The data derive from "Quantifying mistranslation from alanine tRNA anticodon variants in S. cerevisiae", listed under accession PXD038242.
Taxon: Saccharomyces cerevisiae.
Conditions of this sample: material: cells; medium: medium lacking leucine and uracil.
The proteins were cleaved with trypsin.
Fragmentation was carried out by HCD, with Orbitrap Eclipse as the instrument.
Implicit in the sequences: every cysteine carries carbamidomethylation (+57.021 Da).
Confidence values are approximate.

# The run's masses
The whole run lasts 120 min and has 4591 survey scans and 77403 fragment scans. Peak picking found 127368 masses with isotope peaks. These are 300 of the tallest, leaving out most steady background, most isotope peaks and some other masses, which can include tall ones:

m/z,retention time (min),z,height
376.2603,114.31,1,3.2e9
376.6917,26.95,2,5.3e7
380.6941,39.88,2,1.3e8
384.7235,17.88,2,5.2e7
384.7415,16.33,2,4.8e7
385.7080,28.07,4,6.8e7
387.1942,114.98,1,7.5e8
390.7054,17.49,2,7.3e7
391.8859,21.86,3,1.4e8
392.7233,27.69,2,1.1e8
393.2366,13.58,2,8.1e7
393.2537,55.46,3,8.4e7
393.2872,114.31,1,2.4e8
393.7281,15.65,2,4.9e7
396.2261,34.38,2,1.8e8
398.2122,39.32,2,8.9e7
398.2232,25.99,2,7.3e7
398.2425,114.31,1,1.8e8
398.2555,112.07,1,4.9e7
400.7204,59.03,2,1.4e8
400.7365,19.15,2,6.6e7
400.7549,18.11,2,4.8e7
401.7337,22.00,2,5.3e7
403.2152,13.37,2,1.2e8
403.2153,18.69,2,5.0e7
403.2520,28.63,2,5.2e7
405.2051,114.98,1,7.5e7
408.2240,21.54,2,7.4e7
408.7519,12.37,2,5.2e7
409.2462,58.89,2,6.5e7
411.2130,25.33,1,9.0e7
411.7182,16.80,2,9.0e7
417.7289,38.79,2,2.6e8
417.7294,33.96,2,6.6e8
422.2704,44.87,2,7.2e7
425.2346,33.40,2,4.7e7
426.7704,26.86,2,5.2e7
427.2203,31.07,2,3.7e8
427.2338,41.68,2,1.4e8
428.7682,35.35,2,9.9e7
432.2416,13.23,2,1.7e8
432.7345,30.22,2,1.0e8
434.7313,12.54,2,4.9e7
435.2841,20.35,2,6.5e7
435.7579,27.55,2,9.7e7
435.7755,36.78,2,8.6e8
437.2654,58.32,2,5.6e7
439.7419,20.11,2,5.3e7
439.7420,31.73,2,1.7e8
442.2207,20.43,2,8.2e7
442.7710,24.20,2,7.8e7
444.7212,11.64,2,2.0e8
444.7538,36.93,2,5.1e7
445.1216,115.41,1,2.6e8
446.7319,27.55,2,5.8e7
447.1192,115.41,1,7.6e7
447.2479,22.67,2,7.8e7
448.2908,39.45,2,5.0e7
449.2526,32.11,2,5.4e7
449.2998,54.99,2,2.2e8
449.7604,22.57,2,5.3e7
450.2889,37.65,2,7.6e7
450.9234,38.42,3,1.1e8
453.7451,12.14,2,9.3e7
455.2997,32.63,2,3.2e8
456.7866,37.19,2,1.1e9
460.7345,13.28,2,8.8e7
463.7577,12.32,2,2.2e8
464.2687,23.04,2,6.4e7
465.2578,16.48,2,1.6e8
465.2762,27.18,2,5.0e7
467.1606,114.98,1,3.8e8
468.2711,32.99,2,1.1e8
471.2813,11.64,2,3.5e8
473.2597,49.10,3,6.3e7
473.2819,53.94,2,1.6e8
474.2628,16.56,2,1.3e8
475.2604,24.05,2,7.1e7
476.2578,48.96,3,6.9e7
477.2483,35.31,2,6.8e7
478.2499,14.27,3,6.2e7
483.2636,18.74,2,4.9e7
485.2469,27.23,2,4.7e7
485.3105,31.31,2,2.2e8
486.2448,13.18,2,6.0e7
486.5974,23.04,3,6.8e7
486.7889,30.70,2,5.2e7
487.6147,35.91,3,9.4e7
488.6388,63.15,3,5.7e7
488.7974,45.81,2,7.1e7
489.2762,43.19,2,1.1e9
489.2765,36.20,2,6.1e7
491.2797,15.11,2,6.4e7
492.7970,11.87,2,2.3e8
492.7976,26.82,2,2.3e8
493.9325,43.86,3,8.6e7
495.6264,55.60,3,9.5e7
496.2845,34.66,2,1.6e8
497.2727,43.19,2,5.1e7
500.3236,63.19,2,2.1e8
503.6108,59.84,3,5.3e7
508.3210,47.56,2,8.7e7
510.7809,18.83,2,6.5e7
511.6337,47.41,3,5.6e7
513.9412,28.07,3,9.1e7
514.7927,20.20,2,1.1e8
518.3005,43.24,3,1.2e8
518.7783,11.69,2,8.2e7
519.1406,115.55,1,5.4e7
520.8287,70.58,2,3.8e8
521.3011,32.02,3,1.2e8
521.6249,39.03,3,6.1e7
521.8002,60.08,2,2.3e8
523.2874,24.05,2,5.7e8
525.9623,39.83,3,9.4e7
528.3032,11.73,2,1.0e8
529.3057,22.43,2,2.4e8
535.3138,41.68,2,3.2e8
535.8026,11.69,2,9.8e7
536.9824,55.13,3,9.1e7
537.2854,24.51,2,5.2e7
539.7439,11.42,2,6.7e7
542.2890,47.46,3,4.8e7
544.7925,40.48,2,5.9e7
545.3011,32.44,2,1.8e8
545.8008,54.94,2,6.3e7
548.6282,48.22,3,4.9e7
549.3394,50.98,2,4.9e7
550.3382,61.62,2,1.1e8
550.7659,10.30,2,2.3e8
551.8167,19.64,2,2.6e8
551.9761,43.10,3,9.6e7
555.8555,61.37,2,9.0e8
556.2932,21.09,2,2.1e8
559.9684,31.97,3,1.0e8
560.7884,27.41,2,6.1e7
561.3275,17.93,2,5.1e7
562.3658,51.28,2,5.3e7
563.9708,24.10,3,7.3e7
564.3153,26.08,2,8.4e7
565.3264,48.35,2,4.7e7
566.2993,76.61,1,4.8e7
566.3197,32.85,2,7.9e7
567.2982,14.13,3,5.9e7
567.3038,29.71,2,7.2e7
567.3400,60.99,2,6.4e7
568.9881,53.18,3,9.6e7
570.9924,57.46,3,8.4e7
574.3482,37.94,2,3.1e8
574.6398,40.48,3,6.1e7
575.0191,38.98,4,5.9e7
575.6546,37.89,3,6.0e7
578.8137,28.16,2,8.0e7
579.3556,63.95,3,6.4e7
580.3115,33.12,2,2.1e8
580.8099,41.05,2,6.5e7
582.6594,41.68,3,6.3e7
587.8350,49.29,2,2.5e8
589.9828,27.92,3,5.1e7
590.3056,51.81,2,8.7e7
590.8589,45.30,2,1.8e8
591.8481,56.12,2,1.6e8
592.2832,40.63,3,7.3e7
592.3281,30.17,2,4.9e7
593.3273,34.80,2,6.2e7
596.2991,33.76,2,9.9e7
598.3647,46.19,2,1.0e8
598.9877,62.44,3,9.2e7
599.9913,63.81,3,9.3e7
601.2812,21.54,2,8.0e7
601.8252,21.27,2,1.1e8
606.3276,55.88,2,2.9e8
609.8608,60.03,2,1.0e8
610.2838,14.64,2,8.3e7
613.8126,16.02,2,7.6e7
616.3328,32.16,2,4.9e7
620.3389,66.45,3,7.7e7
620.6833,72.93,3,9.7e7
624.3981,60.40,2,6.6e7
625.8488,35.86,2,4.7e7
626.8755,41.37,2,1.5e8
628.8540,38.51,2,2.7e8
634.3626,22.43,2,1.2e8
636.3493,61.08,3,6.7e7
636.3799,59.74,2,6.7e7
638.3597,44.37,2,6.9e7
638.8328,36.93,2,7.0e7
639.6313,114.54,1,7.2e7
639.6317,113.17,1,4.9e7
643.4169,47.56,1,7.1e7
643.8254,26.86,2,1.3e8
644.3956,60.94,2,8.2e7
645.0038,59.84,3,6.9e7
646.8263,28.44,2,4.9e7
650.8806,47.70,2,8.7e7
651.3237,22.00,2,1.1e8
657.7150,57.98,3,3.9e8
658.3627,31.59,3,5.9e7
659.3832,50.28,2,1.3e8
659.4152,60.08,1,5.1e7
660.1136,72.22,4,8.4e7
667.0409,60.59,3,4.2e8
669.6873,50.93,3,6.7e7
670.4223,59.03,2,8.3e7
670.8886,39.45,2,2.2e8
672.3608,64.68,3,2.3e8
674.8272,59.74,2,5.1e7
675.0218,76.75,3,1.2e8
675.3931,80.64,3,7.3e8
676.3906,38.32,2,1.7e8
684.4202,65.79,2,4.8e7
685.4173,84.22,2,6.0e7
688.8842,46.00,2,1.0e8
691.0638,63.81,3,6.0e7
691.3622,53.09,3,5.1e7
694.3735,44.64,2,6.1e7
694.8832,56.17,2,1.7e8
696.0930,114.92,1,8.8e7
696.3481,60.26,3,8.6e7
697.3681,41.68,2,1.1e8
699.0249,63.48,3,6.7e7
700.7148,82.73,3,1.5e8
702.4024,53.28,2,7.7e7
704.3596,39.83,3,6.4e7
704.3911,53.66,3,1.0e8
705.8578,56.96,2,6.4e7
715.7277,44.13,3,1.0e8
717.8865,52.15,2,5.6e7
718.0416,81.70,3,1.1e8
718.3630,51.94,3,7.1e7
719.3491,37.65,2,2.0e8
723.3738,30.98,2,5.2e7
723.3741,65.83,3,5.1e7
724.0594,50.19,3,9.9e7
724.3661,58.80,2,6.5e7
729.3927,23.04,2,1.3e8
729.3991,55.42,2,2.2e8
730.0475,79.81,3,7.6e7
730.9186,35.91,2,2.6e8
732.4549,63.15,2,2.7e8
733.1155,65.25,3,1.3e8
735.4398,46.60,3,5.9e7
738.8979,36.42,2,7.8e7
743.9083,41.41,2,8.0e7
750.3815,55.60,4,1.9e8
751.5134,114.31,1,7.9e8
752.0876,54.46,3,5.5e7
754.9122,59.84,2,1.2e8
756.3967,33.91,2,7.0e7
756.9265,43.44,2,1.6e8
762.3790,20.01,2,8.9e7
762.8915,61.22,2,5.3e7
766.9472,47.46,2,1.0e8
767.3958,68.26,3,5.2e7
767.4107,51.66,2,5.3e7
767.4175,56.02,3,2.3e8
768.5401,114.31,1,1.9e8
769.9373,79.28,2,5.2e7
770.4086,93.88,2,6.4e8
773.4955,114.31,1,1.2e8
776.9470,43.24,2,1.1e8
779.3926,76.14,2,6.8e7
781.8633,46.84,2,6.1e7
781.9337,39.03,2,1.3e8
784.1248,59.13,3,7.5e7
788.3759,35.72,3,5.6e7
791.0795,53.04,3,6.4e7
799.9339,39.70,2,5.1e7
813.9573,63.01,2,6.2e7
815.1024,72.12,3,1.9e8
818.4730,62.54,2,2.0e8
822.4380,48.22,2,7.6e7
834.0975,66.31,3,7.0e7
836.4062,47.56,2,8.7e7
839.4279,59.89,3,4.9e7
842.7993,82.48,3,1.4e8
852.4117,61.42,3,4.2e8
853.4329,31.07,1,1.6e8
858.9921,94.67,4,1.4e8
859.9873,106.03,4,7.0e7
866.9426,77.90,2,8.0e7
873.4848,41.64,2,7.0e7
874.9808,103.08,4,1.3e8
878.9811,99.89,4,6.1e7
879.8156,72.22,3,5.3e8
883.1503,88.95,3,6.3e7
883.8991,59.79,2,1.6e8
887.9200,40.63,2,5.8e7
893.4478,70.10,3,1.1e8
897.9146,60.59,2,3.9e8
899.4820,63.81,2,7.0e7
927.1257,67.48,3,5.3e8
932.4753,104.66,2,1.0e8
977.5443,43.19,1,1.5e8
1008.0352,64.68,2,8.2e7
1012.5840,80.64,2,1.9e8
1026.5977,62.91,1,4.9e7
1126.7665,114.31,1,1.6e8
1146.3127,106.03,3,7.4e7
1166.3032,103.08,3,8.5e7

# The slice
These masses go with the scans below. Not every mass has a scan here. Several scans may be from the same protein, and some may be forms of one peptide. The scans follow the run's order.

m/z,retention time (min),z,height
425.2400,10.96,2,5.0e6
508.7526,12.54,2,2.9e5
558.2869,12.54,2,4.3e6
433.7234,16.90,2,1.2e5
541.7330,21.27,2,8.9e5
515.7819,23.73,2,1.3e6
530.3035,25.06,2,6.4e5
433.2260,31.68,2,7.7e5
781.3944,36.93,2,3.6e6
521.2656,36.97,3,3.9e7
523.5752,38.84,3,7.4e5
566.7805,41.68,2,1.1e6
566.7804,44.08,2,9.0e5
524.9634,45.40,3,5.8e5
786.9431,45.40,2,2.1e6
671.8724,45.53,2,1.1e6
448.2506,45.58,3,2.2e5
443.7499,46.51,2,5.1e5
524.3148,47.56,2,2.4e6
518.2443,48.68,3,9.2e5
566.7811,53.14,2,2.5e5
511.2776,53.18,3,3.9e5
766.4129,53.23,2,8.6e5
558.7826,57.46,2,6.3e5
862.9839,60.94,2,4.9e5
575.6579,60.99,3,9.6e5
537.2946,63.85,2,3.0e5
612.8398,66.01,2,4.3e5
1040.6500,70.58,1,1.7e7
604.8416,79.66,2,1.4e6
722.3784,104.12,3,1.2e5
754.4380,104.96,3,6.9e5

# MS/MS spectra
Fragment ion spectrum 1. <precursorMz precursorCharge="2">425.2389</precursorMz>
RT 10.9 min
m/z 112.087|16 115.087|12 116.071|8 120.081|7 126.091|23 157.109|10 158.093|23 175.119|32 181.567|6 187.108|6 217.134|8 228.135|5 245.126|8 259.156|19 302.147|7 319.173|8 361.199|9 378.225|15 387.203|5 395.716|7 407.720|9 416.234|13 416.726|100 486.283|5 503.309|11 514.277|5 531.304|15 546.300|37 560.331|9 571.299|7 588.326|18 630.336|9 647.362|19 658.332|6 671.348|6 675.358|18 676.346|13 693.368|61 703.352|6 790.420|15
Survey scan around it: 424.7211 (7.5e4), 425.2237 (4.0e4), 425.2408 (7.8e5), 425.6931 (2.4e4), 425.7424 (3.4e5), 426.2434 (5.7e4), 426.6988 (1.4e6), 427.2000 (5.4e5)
Annotated peaks: 175.119: y1 | 319.173: y3 | 546.300: y5 | 693.368: y6 | 361.199: b3 | 531.304: b4 | 588.326: b5 | 675.358: b6 | 157.109: y1-H2O | 158.093: y1-NH3 | 245.126: y2-NH3 | 302.147: y3-NH3 | 676.346: y6-NH3 | 514.277: b4-NH3 | 571.299: b5-NH3 | 658.332: b6-NH3 | 503.309: a4 | 560.331: a5 | 647.362: a6 | 416.234: prec-H2O(2+) | 416.726: prec-NH3(2+) | 228.135: int GK(ac) | 112.087: R-NH3 immonium | 120.081: F immonium | 126.091: K(ac)-NH3 immonium
Assignment: RFGK(ac)GSR
Match confidence: 0.99
Source protein: Small ribosomal subunit protein uS14B (RPS29B, P41058)

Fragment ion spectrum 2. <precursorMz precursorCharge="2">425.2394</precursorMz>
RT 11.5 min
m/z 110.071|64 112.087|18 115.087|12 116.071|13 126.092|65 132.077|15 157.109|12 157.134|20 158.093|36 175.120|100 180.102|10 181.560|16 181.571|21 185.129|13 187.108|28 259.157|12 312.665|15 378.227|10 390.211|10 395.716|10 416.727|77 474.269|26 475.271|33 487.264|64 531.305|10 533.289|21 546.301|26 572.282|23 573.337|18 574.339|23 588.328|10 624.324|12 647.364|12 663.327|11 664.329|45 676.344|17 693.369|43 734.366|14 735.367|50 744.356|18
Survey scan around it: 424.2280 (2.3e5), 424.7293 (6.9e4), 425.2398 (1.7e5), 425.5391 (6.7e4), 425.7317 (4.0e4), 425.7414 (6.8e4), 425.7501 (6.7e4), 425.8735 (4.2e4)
The same precursor as scan 1. Shared peaks include that scan's b4, b5, y1, y5 and y6.
Annotated peaks: 175.120: y1 | 546.301: y5 | 693.369: y6 | 531.305: b4 | 588.328: b5 | 157.109: y1-H2O | 158.093: y1-NH3 | 676.344: y6-NH3 | 416.727: prec-NH3(2+) | 112.087: R-NH3 immonium | 126.092: K(ac)-NH3 immonium
Assignment: RFGK(ac)GSR
Match confidence: 0.99
Source protein: Small ribosomal subunit protein uS14B (RPS29B, P41058)

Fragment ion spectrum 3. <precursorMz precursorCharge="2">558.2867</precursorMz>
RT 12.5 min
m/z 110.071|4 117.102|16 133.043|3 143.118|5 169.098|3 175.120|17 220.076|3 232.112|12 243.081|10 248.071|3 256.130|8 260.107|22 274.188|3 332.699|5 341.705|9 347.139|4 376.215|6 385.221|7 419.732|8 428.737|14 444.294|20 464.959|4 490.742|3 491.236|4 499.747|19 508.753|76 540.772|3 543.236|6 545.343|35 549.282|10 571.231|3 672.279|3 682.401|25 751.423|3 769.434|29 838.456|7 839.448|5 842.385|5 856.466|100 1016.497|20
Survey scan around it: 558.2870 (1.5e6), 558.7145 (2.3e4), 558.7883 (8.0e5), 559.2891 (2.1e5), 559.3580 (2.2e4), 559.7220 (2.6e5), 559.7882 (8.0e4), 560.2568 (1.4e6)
Annotated peaks: 175.120: y1 | 274.188: y2 | 444.294: y4 | 545.343: y5 | 682.401: y6 | 341.705: y6(2+) | 769.434: y7 | 385.221: y7(2+) | 856.466: y8 | 428.737: y8(2+) | 1016.497: y9 | 508.753: y9(2+) | 260.107: b2 | 347.139: b3 | 571.231: b5 | 672.279: b6 | 842.385: b8 | 332.699: y6-H2O(2+) | 751.423: y7-H2O | 376.215: y7-H2O(2+) | 838.456: y8-H2O | 419.732: y8-H2O(2+) | 499.747: y9-H2O(2+) | 232.112: a2 | 543.236: a5 | 549.282: prec-H2O(2+) | 220.076: int CS-CO | 248.071: int CS | 110.071: H immonium | 133.043: C(cam) immonium
Assignment: VCSSHTGLVR
Match confidence: 0.99
Source protein: Small ribosomal subunit protein uS14B (RPS29B, P41058)

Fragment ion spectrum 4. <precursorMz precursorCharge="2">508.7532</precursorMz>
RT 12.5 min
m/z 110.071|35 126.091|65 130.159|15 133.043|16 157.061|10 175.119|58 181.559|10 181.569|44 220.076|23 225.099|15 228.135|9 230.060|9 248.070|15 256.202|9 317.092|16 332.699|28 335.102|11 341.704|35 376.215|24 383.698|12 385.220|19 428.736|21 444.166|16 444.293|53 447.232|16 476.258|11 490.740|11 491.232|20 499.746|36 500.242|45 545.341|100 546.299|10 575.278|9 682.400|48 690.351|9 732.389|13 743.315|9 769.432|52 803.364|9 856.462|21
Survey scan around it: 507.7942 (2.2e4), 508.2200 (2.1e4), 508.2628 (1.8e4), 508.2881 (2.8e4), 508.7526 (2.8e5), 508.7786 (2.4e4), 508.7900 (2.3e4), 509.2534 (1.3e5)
Compared with scan 3, the neutral mass is about 99.07 Da lighter. The two peak together, so the shorter may have broken off the longer in the ion source. Recurring here: scan 3's y4, y5, y6, y6(2+), y7, y7(2+), y8 and y8(2+). Shifted by that mass: that scan's b3 to 248.070 (b2 here), b8 to 743.315 (b7 here).
Annotated peaks: 175.119: y1 | 444.293: y4 | 545.341: y5 | 682.400: y6 | 341.704: y6(2+) | 769.432: y7 | 385.220: y7(2+) | 856.462: y8 | 428.736: y8(2+) | 248.070: b2 | 335.102: b3 | 743.315: b7 | 332.699: y6-H2O(2+) | 376.215: y7-H2O(2+) | 230.060: b2-H2O | 317.092: b3-H2O | 133.043: a1 | 220.076: a2 | 499.746: prec-H2O(2+) | 500.242: prec-NH3(2+) | 225.099: int SH | 110.071: H immonium
Assignment: CSSHTGLVR
Match confidence: 0.99
Source protein: Small ribosomal subunit protein uS14B (RPS29B, P41058)

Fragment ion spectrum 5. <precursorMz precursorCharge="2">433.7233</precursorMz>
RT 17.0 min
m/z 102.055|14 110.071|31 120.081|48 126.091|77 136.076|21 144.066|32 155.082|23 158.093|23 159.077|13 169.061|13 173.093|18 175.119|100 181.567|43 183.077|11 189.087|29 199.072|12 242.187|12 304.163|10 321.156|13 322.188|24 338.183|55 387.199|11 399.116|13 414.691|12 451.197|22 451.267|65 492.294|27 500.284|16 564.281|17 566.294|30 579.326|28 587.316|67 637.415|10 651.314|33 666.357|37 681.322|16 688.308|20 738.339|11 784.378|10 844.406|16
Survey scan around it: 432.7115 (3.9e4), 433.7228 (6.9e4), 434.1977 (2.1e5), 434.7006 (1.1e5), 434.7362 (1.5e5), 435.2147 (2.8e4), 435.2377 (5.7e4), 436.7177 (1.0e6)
Annotated peaks: 175.119: y1 | 322.188: y2 | 492.294: y3 | 579.326: y4 | 666.357: y5 | 158.093: y1-NH3 | 183.077: b2-H2O | 102.055: a1 | 173.093: a2 | 120.081: F immonium | 126.091: K(ac)-NH3 immonium
Assignment: EASSK(ac)FR
Match confidence: 0.95
Source protein: Sterol 3-beta-glucosyltransferase (ATG26, Q06321)

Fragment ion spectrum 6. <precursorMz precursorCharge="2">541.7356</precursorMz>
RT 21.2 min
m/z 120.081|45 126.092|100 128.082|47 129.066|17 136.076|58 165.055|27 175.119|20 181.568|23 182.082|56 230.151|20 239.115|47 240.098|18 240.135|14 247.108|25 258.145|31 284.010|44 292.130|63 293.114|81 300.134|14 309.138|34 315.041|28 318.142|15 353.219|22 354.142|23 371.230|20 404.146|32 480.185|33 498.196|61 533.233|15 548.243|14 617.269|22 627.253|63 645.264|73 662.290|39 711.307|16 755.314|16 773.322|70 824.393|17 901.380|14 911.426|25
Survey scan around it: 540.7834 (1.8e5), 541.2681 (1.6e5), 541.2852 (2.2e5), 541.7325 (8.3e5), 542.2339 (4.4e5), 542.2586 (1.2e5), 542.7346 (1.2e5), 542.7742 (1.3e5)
Annotated peaks: nothing assigned
Assignment: no reliable match

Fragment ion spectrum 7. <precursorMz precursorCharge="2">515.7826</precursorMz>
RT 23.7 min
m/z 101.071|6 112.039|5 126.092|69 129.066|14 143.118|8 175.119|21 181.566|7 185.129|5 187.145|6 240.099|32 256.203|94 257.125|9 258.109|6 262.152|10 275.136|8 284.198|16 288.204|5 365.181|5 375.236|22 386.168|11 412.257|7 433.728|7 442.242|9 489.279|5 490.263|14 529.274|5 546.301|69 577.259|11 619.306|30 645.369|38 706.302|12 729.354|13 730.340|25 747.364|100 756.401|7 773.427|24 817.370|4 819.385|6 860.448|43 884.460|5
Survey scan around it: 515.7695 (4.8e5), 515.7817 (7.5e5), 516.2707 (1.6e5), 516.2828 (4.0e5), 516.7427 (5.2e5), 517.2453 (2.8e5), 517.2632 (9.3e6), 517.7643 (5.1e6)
Annotated peaks: 175.119: y1 | 262.152: y2 | 375.236: y3 | 490.263: y4 | 619.306: y5 | 747.364: y6 | 860.448: y7 | 284.198: b2 | 412.257: b3 | 729.354: y6-H2O | 730.340: y6-NH3 | 365.181: y6-H2O(2+) | 143.118: a1 | 256.203: a2 | 240.099: int QE-H2O | 258.109: int QE | 101.071: Q immonium | 126.092: K(ac)-NH3 immonium
Assignment: K(ac)LQEDLSR
Match confidence: 0.99
Source protein: DNA replication licensing factor MCM4 (MCM4, P30665)

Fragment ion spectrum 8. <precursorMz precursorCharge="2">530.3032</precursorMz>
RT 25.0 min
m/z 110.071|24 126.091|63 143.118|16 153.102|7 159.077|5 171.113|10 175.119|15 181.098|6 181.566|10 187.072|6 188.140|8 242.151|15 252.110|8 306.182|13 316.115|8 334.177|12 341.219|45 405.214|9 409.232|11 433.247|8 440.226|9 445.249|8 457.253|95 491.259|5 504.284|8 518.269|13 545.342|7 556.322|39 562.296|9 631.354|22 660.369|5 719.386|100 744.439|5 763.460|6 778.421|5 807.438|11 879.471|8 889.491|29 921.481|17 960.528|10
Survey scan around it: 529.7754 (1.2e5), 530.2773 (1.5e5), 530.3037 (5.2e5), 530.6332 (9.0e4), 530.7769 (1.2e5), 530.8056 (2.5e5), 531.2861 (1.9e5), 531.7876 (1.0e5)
Annotated peaks: 175.119: y1 | 457.253: y4 | 556.322: y5 | 719.386: y6 | 889.491: y7 | 445.249: y7(2+) | 960.528: y8 | 171.113: b2 | 341.219: b3 | 504.284: b4 | 440.226: y4-NH3 | 153.102: b2-H2O | 143.118: a2 | 242.151: int AK(ac) | 306.182: int K(ac)Y-CO | 334.177: int K(ac)Y | 405.214: int AK(ac)Y | 433.247: int K(ac)YV | 126.091: K(ac)-NH3 immonium
Assignment: VAK(ac)YVPQGR
Match confidence: 0.99
Source protein: Vacuolar amino acid transporter 6 (AVT6, P40074)
Looks chimeric with: GEEILSGAQR/2 at m/z 530.28, with 187.072: b2 | 316.115: b3 | 518.269: y5 | 631.354: y6 | 744.439: y7

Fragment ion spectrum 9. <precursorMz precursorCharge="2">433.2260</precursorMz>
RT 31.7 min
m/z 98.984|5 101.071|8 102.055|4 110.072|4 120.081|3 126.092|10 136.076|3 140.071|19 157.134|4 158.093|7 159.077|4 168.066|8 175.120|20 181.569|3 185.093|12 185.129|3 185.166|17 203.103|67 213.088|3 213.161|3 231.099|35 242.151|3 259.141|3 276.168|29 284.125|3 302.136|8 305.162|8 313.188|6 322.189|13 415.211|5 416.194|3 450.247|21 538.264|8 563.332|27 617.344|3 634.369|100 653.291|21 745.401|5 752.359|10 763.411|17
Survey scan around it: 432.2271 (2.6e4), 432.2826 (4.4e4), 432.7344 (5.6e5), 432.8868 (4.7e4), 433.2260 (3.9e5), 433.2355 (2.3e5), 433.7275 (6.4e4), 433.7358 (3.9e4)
Annotated peaks: 175.120: y1 | 276.168: y2 | 538.264: y4 | 653.291: y5 | 752.359: y6 | 213.161: b2 | 158.093: y1-NH3 | 259.141: y2-NH3 | 185.166: a2 | 120.081: F immonium
Assignment: IVDFDTR
Match confidence: 0.99
Source protein: DNA replication licensing factor MCM4 (MCM4, P30665)
Looks chimeric with: TEALQFR/2 at m/z 432.73, with 231.099: b2 | 302.136: b3 | 322.189: y2 | 450.247: y3 | 563.332: y4 | 634.369: y5 | 763.411: y6

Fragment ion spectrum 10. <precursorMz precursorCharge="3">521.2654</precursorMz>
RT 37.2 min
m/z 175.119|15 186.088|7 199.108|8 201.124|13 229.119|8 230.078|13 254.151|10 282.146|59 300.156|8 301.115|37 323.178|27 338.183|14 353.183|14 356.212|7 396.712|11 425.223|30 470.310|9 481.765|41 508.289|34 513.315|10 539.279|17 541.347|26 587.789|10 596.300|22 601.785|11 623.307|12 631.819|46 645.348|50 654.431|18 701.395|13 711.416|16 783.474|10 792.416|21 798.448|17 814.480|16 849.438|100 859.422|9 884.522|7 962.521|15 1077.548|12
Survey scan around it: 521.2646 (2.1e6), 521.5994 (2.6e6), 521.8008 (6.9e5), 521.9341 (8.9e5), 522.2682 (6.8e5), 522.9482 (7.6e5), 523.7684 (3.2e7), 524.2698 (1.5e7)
Annotated peaks: 175.119: y1 | 338.183: y2 | 508.289: y3 | 645.348: y4 | 323.178: y4(2+) | 792.416: y5 | 396.712: y5(2+) | 849.438: y6 | 425.223: y6(2+) | 962.521: y7 | 481.765: y7(2+) | 1077.548: y8 | 539.279: y8(2+) | 596.300: y9(2+) | 631.819: y10(2+) | 300.156: b2 | 587.789: y9-NH3(2+) | 623.307: y10-NH3(2+) | 282.146: b2-H2O | 353.183: b3-H2O | 186.088: int AN | 201.124: int DI-CO | 229.119: int DI | 230.078: int ND | 301.115: int AND
Assignment: EK(ac)ANDIGFHK(ac)YR
Match confidence: 0.90
Source protein: Small ribosomal subunit protein uS14B (RPS29B, P41058)

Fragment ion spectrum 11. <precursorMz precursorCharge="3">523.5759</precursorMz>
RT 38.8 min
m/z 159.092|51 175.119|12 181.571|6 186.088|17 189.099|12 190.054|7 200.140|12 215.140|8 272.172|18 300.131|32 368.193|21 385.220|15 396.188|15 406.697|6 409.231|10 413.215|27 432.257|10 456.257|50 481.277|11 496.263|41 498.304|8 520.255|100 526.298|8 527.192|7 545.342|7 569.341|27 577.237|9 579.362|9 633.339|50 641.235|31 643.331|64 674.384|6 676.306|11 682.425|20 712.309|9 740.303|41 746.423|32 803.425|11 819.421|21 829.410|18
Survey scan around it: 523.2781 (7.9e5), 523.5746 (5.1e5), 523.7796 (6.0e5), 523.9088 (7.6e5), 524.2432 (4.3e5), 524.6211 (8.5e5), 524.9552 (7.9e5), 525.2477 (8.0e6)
Annotated peaks: 175.119: y1 | 272.172: y2 | 409.231: y3 | 496.263: y4 | 643.331: y5 | 829.410: y6 | 190.054: b1 | 527.192: b4 | 641.235: b5 | 740.303: b6 | 406.697: y6-NH3(2+) | 577.237: b5-CH4SO | 676.306: b6-CH4SO | 712.309: a6 | 520.255: int VWFS | 159.092: W immonium
Assignment: (ac)-M(ox)AHENVWFSHPR
Match confidence: 0.99
Source protein: Small ribosomal subunit protein uS14B (RPS29B, P41058) (or a close relative)

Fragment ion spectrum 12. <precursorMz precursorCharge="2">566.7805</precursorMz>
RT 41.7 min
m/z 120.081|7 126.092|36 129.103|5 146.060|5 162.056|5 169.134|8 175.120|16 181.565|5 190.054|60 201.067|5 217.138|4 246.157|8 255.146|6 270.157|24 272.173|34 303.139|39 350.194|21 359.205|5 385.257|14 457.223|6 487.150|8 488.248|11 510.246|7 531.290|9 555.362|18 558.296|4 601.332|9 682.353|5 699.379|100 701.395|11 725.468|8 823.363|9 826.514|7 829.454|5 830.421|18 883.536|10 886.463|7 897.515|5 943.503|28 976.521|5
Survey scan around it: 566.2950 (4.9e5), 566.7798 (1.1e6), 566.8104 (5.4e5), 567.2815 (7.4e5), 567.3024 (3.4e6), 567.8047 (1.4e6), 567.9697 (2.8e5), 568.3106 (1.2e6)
Annotated peaks: 175.120: y1 | 699.379: y5 | 350.194: y5(2+) | 830.421: y6 | 943.503: y7 | 190.054: b1 | 303.139: b2 | 682.353: y5-NH3 | 126.092: K(ac)-NH3 immonium
Assignment: (ac)-M(ox)LMPK(ac)QER
Match confidence: 0.99
Source protein: Small ribosomal subunit protein eS10B (RPS10B, P46784)

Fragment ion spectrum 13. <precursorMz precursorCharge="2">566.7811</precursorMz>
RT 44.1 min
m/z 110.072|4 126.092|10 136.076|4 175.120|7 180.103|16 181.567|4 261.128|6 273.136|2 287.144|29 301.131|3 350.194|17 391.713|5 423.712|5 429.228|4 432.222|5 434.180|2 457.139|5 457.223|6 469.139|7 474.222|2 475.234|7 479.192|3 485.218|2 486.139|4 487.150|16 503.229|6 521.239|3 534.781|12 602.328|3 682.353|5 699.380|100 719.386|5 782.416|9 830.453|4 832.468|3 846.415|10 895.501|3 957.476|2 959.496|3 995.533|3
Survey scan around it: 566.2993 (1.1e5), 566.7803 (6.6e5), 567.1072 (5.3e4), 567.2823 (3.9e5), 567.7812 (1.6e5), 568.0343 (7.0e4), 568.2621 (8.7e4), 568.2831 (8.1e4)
Same precursor as scan 12, but 2 min later. A modification may sit on another residue here, which would move the fragments between the two sites. Recurring here: that scan's y1, y5 and y5(2+).
Annotated peaks: 175.120: y1 | 432.222: y3 | 602.328: y4 | 699.380: y5 | 350.194: y5(2+) | 846.415: y6 | 423.712: y6(2+) | 959.496: y7 | 287.144: b2 | 434.180: b3 | 682.353: y5-NH3 | 782.416: y6-CH4SO | 391.713: y6-CH4SO(2+) | 895.501: y7-CH4SO | 534.781: prec-CH4SO(2+) | 261.128: int LM(ox) | 126.092: K(ac)-NH3 immonium
Assignment: (ac)-MLM(ox)PK(ac)QER
Match confidence: 0.99
Source protein: Small ribosomal subunit protein eS10B (RPS10B, P46784)

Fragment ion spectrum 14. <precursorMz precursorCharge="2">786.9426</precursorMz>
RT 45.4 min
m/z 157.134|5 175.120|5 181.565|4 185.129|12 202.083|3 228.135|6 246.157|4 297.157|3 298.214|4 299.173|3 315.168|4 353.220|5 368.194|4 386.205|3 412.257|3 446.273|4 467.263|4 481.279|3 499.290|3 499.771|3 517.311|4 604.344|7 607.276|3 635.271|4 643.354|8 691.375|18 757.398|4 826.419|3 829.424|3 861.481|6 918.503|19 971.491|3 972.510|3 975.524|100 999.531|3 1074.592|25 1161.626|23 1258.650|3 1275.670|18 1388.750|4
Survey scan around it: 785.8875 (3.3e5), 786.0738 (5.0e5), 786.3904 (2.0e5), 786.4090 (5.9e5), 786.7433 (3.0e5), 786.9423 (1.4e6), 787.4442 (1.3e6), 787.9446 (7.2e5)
Annotated peaks: 175.120: y1 | 246.157: y2 | 446.273: y4 | 517.311: y5 | 604.344: y6 | 691.375: y7 | 861.481: y8 | 918.503: y9 | 975.524: y10 | 1074.592: y11 | 1161.626: y12 | 1275.670: y13 | 1388.750: y14 | 185.129: b2 | 298.214: b3 | 412.257: b4 | 499.290: b5 | 1258.650: y13-NH3 | 481.279: b5-H2O | 157.134: a2 | 202.083: int NS | 228.135: int LN | 297.157: int LNS-H2O | 299.173: int ALN | 315.168: int LNS | 386.205: int ALNS
Assignment: LALNSVGGK(ac)SSASIAR
Match confidence: 0.99
Source protein: Enoyl-[acyl-carrier-protein] reductase, mitochondrial (ETR1, P38071)

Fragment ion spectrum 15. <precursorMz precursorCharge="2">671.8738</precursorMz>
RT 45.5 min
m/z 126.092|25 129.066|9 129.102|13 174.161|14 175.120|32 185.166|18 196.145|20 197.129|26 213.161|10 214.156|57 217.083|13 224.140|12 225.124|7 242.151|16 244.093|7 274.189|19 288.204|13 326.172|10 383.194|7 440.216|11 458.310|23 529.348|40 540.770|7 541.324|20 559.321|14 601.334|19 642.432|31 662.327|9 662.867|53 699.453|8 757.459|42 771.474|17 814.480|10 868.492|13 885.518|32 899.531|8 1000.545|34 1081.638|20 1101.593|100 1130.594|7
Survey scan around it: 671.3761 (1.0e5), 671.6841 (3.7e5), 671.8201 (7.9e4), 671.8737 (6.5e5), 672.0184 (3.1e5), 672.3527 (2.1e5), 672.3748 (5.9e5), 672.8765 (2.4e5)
Annotated peaks: 175.120: y1 | 288.204: y2 | 458.310: y3 | 529.348: y4 | 642.432: y5 | 757.459: y6 | 885.518: y7 | 1000.545: y8 | 1101.593: y9 | 242.151: b2 | 868.492: y7-NH3 | 224.140: b2-H2O | 225.124: b2-NH3 | 326.172: b3-NH3 | 440.216: b4-H2O | 214.156: a2 | 662.867: prec-H2O(2+) | 217.083: int TD | 244.093: int DQ | 126.092: K(ac)-NH3 immonium
Assignment: QITDQDLAK(ac)IR
Match confidence: 0.99
Source protein: DNA replication licensing factor MCM4 (MCM4, P30665)

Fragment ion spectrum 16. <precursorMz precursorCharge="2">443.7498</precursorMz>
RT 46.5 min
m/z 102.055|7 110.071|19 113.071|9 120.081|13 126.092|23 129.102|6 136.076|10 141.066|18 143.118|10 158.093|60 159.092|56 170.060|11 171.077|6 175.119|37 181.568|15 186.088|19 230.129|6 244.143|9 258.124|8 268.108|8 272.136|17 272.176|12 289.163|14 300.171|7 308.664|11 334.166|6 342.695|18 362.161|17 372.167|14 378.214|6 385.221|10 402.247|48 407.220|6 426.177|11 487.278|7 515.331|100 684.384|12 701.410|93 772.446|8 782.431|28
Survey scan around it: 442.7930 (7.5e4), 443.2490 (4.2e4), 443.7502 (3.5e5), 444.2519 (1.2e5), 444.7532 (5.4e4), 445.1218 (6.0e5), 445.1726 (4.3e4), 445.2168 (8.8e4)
Annotated peaks: 175.119: y1 | 289.163: y2 | 402.247: y3 | 515.331: y4 | 701.410: y5 | 772.446: y6 | 186.088: b2 | 372.167: b3 | 272.136: y2-NH3 | 385.221: y3-NH3 | 684.384: y5-NH3 | 342.695: y5-NH3(2+) | 378.214: y6-NH3(2+) | 158.093: a2 | 230.129: int AW-CO | 258.124: int AW | 272.176: int WL-CO | 300.171: int WL | 159.092: W immonium
Assignment: NAWLLNR
Match confidence: 0.99
Source protein: Vacuolar amino acid transporter 6 (AVT6, P40074)

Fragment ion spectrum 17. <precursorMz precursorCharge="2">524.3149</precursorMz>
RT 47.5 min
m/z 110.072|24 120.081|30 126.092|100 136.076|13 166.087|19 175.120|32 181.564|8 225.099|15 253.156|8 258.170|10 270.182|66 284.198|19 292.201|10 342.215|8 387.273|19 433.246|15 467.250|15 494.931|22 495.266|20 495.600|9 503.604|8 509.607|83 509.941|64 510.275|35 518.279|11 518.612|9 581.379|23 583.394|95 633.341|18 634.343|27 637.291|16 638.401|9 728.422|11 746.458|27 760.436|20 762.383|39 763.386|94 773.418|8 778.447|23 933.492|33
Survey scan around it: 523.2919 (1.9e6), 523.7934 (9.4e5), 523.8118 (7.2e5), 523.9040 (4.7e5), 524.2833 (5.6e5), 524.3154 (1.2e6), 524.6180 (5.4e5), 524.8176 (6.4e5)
Annotated peaks: nothing assigned
Assignment: not identified

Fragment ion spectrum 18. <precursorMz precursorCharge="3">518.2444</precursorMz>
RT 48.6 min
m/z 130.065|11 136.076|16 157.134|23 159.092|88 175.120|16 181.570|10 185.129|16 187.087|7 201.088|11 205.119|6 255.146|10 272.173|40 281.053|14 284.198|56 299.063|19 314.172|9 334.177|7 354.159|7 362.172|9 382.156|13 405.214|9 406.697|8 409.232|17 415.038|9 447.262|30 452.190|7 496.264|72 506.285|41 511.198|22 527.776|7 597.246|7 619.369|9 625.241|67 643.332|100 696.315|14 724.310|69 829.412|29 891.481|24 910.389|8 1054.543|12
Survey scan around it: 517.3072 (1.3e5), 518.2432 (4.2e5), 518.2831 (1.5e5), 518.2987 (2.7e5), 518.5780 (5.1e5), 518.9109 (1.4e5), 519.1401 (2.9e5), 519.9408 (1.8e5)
Against scan 11, this peptide measures about 15.99 Da lighter. Recurring here: scan 11's y1, y2, y3, y4, y5 and y6. Shifted by that mass: scan 11's b4 to 511.198, b5 to 625.241, b6 to 724.310.
Annotated peaks: 175.120: y1 | 272.173: y2 | 409.232: y3 | 205.119: y3(2+) | 496.264: y4 | 643.332: y5 | 829.412: y6 | 382.156: b3 | 511.198: b4 | 625.241: b5 | 724.310: b6 | 910.389: b7 | 255.146: y2-NH3 | 406.697: y6-NH3(2+) | 354.159: a3 | 597.246: a5 | 696.315: a6 | 452.190: int AHEN | 159.092: W immonium
Assignment: (ac)-MAHENVWFSHPR
Match confidence: 0.99
Source protein: Small ribosomal subunit protein uS14B (RPS29B, P41058) (or a close relative)

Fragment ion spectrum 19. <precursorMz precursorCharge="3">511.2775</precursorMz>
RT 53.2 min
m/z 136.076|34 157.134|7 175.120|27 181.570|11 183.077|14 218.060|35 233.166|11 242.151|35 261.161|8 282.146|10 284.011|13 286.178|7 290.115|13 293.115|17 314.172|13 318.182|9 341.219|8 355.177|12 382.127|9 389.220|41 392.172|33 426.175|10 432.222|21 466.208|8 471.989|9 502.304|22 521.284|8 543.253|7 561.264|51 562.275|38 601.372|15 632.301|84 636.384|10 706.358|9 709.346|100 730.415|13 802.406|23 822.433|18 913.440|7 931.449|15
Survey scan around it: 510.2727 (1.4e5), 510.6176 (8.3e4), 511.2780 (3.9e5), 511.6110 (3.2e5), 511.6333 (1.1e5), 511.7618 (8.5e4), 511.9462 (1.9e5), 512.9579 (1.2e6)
Annotated peaks: 175.120: y1 | 432.222: y3 | 561.264: y4 | 632.301: y5 | 802.406: y6 | 931.449: y7 | 242.151: b2 | 389.220: b3 | 502.304: b4 | 601.372: b5 | 730.415: b6 | 543.253: y4-H2O | 913.440: y7-H2O | 233.166: int FL-CO | 261.161: int FL | 318.182: int K(ac)F
Assignment: AK(ac)FLVEK(ac)AEQER
Match confidence: 0.85
Source protein: Prohibitin-1 (PHB1, P40961)

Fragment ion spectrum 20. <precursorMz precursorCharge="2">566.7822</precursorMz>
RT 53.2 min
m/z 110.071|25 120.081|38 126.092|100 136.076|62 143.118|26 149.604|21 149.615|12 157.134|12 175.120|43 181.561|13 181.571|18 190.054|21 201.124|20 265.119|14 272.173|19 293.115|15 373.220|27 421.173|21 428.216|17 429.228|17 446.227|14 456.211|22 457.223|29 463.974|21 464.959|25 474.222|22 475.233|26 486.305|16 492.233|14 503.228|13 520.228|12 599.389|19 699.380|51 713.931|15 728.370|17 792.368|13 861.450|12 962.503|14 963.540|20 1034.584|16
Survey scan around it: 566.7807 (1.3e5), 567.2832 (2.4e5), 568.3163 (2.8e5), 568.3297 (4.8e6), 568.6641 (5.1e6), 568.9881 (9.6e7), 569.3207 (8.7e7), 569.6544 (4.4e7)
The same precursor as scan 12, but 12 min later. Shared peaks include that scan's b1, y1 and y5.
Annotated peaks: 175.120: y1 | 699.380: y5 | 190.054: b1 | 126.092: K(ac)-NH3 immonium | 143.118: K(ac) immonium
Assignment: (ac)-M(ox)LMPK(ac)QER
Match confidence: 0.70
Could also be: (ac)-MLM(ox)PK(ac)QER 0.20
Too few site-determining ions to place the modification firmly.
Source protein: Small ribosomal subunit protein eS10B (RPS10B, P46784)

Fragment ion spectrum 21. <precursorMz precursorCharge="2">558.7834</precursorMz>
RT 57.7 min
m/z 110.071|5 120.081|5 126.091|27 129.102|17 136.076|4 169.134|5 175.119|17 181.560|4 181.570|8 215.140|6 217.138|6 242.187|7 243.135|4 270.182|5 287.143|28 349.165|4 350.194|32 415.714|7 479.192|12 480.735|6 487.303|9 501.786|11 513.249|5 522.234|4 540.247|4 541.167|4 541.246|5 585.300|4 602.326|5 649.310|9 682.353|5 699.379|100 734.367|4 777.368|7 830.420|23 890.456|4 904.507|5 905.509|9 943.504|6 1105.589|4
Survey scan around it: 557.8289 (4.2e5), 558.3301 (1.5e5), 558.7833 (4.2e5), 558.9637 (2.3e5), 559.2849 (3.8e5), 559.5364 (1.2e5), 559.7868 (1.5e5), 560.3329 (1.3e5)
Relative to scan 12, the neutral mass is about 15.99 Da lighter. Shared peaks include scan 12's y1, y5, y5(2+), y6 and y7. Moved by the same mass: that scan's b2 to 287.143.
Annotated peaks: 175.119: y1 | 602.326: y4 | 699.379: y5 | 350.194: y5(2+) | 830.420: y6 | 415.714: y6(2+) | 943.504: y7 | 287.143: b2 | 585.300: y4-NH3 | 682.353: y5-NH3 | 126.091: K(ac)-NH3 immonium
Assignment: (ac)-MLMPK(ac)QER
Match confidence: 0.99
Source protein: Small ribosomal subunit protein eS10B (RPS10B, P46784)

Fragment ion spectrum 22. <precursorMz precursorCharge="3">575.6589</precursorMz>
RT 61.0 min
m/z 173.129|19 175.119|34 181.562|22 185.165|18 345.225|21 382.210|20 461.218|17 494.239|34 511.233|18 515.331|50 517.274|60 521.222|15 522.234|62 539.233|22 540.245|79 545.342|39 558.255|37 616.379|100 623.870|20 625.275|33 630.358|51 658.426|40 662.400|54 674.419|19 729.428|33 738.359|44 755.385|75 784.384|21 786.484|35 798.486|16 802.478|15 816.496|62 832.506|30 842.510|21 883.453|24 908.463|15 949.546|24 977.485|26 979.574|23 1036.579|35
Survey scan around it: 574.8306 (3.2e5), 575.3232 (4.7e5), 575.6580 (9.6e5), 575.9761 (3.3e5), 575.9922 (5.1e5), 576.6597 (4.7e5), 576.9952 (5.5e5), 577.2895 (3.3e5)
Annotated peaks: 175.119: y1 | 517.274: y5 | 630.358: y6 | 729.428: y7 | 842.510: y8 | 784.384: b6 | 883.453: b7
Assignment: LQQEDK(ac)VIVLGEGVR
Match confidence: 0.85
Source protein: DNA replication licensing factor MCM4 (MCM4, P30665)

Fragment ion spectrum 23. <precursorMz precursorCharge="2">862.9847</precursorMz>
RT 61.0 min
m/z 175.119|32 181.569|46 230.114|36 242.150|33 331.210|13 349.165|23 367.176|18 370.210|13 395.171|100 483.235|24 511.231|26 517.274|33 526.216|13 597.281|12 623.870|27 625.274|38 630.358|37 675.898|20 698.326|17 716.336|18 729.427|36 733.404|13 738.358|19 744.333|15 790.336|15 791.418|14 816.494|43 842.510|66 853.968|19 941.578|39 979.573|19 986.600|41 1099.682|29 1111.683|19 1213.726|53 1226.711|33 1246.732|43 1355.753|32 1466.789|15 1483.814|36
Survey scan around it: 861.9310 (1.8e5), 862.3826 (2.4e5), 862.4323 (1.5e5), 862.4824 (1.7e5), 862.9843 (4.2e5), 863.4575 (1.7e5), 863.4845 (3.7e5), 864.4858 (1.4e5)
Same neutral mass as scan 22, at another charge and at about the same time. The peaks in common include scan 22's y1, y5, y6, y7 and y8.
Annotated peaks: 175.119: y1 | 331.210: y3 | 517.274: y5 | 630.358: y6 | 729.427: y7 | 842.510: y8 | 941.578: y9 | 1111.683: y10 | 1226.711: y11 | 1355.753: y12 | 1483.814: y13 | 242.150: b2 | 370.210: b3 | 1466.789: y13-NH3 | 733.404: y13-H2O(2+)
Assignment: LQQEDK(ac)VIVLGEGVR
Match confidence: 0.99
Source protein: DNA replication licensing factor MCM4 (MCM4, P30665)

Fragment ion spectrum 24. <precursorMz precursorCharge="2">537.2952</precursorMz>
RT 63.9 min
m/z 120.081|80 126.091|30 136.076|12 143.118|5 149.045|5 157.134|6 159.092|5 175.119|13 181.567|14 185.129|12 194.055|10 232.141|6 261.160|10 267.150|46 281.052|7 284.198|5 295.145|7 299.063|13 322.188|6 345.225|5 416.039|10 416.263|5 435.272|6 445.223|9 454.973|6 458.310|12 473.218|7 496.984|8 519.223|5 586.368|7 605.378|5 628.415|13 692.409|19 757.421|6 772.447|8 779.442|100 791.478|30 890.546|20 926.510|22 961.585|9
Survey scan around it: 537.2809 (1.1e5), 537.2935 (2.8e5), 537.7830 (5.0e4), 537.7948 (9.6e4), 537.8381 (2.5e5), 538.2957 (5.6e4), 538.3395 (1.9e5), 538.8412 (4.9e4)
Annotated peaks: 175.119: y1 | 322.188: y2 | 435.272: y3 | 605.378: y4 | 692.409: y5 | 779.442: y6 | 926.510: y7 | 295.145: b2 | 267.150: a2 | 261.160: int LF | 284.198: int K(ac)L | 120.081: F immonium | 126.091: K(ac)-NH3 immonium | 143.118: K(ac) immonium
Assignment: FFSSK(ac)LFR
Match confidence: 0.99
Source protein: General transcription and DNA repair factor IIH subunit TFB1 (TFB1, P32776)

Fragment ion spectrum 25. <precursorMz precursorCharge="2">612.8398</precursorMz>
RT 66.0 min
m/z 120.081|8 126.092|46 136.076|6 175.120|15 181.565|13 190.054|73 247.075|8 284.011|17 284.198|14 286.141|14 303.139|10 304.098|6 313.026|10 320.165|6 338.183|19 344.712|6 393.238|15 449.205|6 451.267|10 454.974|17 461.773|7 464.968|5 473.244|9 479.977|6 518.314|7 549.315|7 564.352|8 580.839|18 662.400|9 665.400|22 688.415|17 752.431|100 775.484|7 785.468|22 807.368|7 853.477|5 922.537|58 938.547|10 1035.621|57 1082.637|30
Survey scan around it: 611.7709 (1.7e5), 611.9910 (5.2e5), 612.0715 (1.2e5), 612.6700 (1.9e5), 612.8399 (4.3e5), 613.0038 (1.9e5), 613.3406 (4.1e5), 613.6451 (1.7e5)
Annotated peaks: 175.120: y1 | 338.183: y2 | 451.267: y3 | 564.352: y4 | 665.400: y5 | 752.431: y6 | 922.537: y7 | 461.773: y7(2+) | 1035.621: y8 | 518.314: y8(2+) | 190.054: b1 | 303.139: b2 | 473.244: b3 | 580.839: prec-CH4SO(2+) | 284.198: int IK(ac) | 126.092: K(ac)-NH3 immonium | 136.076: Y immonium
Assignment: (ac)-M(ox)IK(ac)STLIYR
Match confidence: 0.99
Source protein: Protein transport protein SEC22 (SEC22, P22214)

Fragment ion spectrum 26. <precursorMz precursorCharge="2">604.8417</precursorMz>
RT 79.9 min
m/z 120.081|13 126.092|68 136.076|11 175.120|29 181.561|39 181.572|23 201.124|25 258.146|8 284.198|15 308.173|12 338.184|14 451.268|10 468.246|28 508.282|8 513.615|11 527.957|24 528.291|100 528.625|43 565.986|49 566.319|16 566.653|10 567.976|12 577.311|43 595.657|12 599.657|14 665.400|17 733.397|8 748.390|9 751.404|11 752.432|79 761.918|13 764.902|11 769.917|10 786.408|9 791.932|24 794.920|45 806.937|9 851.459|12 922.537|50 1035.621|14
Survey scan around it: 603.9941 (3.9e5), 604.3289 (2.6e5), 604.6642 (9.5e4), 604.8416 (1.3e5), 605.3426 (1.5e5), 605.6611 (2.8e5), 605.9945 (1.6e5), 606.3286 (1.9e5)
Relative to scan 25, this peptide measures about 16.00 Da lighter. Shared peaks include that scan's y1, y2, y3, y5, y6, y7 and y8.
Annotated peaks: 175.120: y1 | 338.184: y2 | 451.268: y3 | 665.400: y5 | 752.432: y6 | 922.537: y7 | 1035.621: y8 | 126.092: K(ac)-NH3 immonium | 136.076: Y immonium
Assignment: (ac)-MIK(ac)STLIYR
Match confidence: 0.99
Source protein: Protein transport protein SEC22 (SEC22, P22214)

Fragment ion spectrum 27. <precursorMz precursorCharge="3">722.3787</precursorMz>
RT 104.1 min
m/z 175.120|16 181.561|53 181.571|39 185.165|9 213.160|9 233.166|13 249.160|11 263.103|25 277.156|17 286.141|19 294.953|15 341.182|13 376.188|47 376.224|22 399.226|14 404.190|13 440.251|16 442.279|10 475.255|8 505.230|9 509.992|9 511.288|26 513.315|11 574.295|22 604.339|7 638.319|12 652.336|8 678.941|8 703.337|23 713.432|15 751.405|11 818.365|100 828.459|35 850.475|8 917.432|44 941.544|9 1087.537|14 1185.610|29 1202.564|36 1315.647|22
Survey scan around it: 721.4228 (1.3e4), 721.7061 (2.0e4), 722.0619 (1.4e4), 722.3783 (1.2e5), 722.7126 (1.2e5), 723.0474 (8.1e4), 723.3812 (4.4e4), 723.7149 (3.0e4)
Annotated peaks: 175.120: y1 | 404.190: y3 | 574.295: y4 | 703.337: y5 | 818.365: y6 | 917.432: y7 | 1087.537: y8 | 1202.564: y9 | 1315.647: y10 | 263.103: b2 | 376.188: b3 | 475.255: b4 | 638.319: b5 | 751.405: b6 | 850.475: b7 | 185.165: int LV-CO | 213.160: int LV | 249.160: int YL-CO | 277.156: int YL | 286.141: int DK(ac) | 376.224: int LVY | 399.226: int LDK(ac)
Assignment: FDLVYLVLDK(ac)VDEK(ac)NDR
Match confidence: 0.90
Source protein: DNA replication licensing factor MCM4 (MCM4, P30665)

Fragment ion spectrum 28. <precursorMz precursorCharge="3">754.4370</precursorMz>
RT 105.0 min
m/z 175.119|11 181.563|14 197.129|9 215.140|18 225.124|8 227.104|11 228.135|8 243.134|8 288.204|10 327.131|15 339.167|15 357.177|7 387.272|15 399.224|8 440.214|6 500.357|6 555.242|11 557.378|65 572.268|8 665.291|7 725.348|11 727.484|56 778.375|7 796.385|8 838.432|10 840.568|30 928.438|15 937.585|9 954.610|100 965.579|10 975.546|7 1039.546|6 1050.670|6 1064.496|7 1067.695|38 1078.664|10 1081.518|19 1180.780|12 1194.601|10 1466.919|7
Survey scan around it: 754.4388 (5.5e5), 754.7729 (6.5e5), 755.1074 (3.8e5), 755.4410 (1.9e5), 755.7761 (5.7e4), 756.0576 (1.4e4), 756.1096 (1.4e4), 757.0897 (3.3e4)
Annotated peaks: 175.119: y1 | 288.204: y2 | 387.272: y3 | 500.357: y4 | 557.378: y5 | 727.484: y6 | 840.568: y7 | 954.610: y8 | 1067.695: y9 | 1180.780: y10 | 243.134: b2 | 357.177: b3 | 796.385: b7 | 1081.518: b9 | 1194.601: b10 | 937.585: y8-NH3 | 1050.670: y9-NH3 | 225.124: b2-H2O | 339.167: b3-H2O | 665.291: b6-H2O | 778.375: b7-H2O | 1064.496: b9-NH3 | 215.140: a2 | 228.135: int LN | 327.131: int PND | 399.224: int IDK(ac) | 440.214: int PNDI | 555.242: int PNDID | 725.348: int PNDIDK(ac)
Assignment: ELNPNDIDK(ac)LINLK(ac)GLVLR
Match confidence: 0.90
Source protein: DNA replication licensing factor MCM4 (MCM4, P30665)

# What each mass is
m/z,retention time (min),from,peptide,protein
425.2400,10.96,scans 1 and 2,RFGK(ac)GSR,RPS29B
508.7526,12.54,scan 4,CSSHTGLVR,RPS29B
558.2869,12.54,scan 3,VCSSHTGLVR,RPS29B
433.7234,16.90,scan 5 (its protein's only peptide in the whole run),EASSK(ac)FR,ATG26 (rests on one peptide)
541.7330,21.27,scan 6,unassigned,-
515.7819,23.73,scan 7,K(ac)LQEDLSR,MCM4
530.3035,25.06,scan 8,VAK(ac)YVPQGR,AVT6
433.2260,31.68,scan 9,IVDFDTR,MCM4
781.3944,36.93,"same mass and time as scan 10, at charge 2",EK(ac)ANDIGFHK(ac)YR,RPS29B
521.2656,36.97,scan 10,EK(ac)ANDIGFHK(ac)YR,RPS29B
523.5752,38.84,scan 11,(ac)-M(ox)AHENVWFSHPR,RPS29B (or a close relative)
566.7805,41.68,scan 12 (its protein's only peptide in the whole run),(ac)-M(ox)LMPK(ac)QER,RPS10B (rests on one peptide)
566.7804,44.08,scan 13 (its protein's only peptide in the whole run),(ac)-MLM(ox)PK(ac)QER,RPS10B (rests on one peptide)
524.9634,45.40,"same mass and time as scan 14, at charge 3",LALNSVGGK(ac)SSASIAR,ETR1
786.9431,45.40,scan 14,LALNSVGGK(ac)SSASIAR,ETR1
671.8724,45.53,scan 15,QITDQDLAK(ac)IR,MCM4
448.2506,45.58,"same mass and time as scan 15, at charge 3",QITDQDLAK(ac)IR,MCM4
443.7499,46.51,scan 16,NAWLLNR,AVT6
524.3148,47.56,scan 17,unassigned,-
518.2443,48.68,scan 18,(ac)-MAHENVWFSHPR,RPS29B (or a close relative)
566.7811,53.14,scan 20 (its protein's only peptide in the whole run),(ac)-M(ox)LMPK(ac)QER (site uncertain),RPS10B (rests on one peptide)
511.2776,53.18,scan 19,AK(ac)FLVEK(ac)AEQER,PHB1
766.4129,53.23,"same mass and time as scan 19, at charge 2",AK(ac)FLVEK(ac)AEQER,PHB1
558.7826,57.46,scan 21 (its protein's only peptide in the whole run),(ac)-MLMPK(ac)QER,RPS10B (rests on one peptide)
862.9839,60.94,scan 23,LQQEDK(ac)VIVLGEGVR,MCM4
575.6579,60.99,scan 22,LQQEDK(ac)VIVLGEGVR,MCM4
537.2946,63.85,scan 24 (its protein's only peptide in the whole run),FFSSK(ac)LFR,TFB1 (rests on one peptide)
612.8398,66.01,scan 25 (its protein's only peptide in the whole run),(ac)-M(ox)IK(ac)STLIYR,SEC22 (rests on one peptide)
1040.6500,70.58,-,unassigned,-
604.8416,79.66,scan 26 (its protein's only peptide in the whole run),(ac)-MIK(ac)STLIYR,SEC22 (rests on one peptide)
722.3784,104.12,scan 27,FDLVYLVLDK(ac)VDEK(ac)NDR,MCM4
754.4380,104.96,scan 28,ELNPNDIDK(ac)LINLK(ac)GLVLR,MCM4

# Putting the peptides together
- Scans 1, 2, 3, 4, 10, 11 and 18: 5 peptides of Small ribosomal subunit protein uS14B (RPS29B, P41058). These scans cover residues 1-19, 23-32 and 45-56 of its 56 residues. 1 of the peptides could also come from a close relative.
- Scans 7, 9, 15, 22, 23, 27 and 28: 6 peptides of DNA replication licensing factor MCM4 (MCM4, P30665). These scans cover residues 149-155, 316-334, 500-510, 702-718, 860-867 and 910-924 of its 933 residues.
- Scans 8 and 16: 2 peptides of Vacuolar amino acid transporter 6 (AVT6, P40074). These scans cover residues 57-65 and 116-122 of its 448 residues.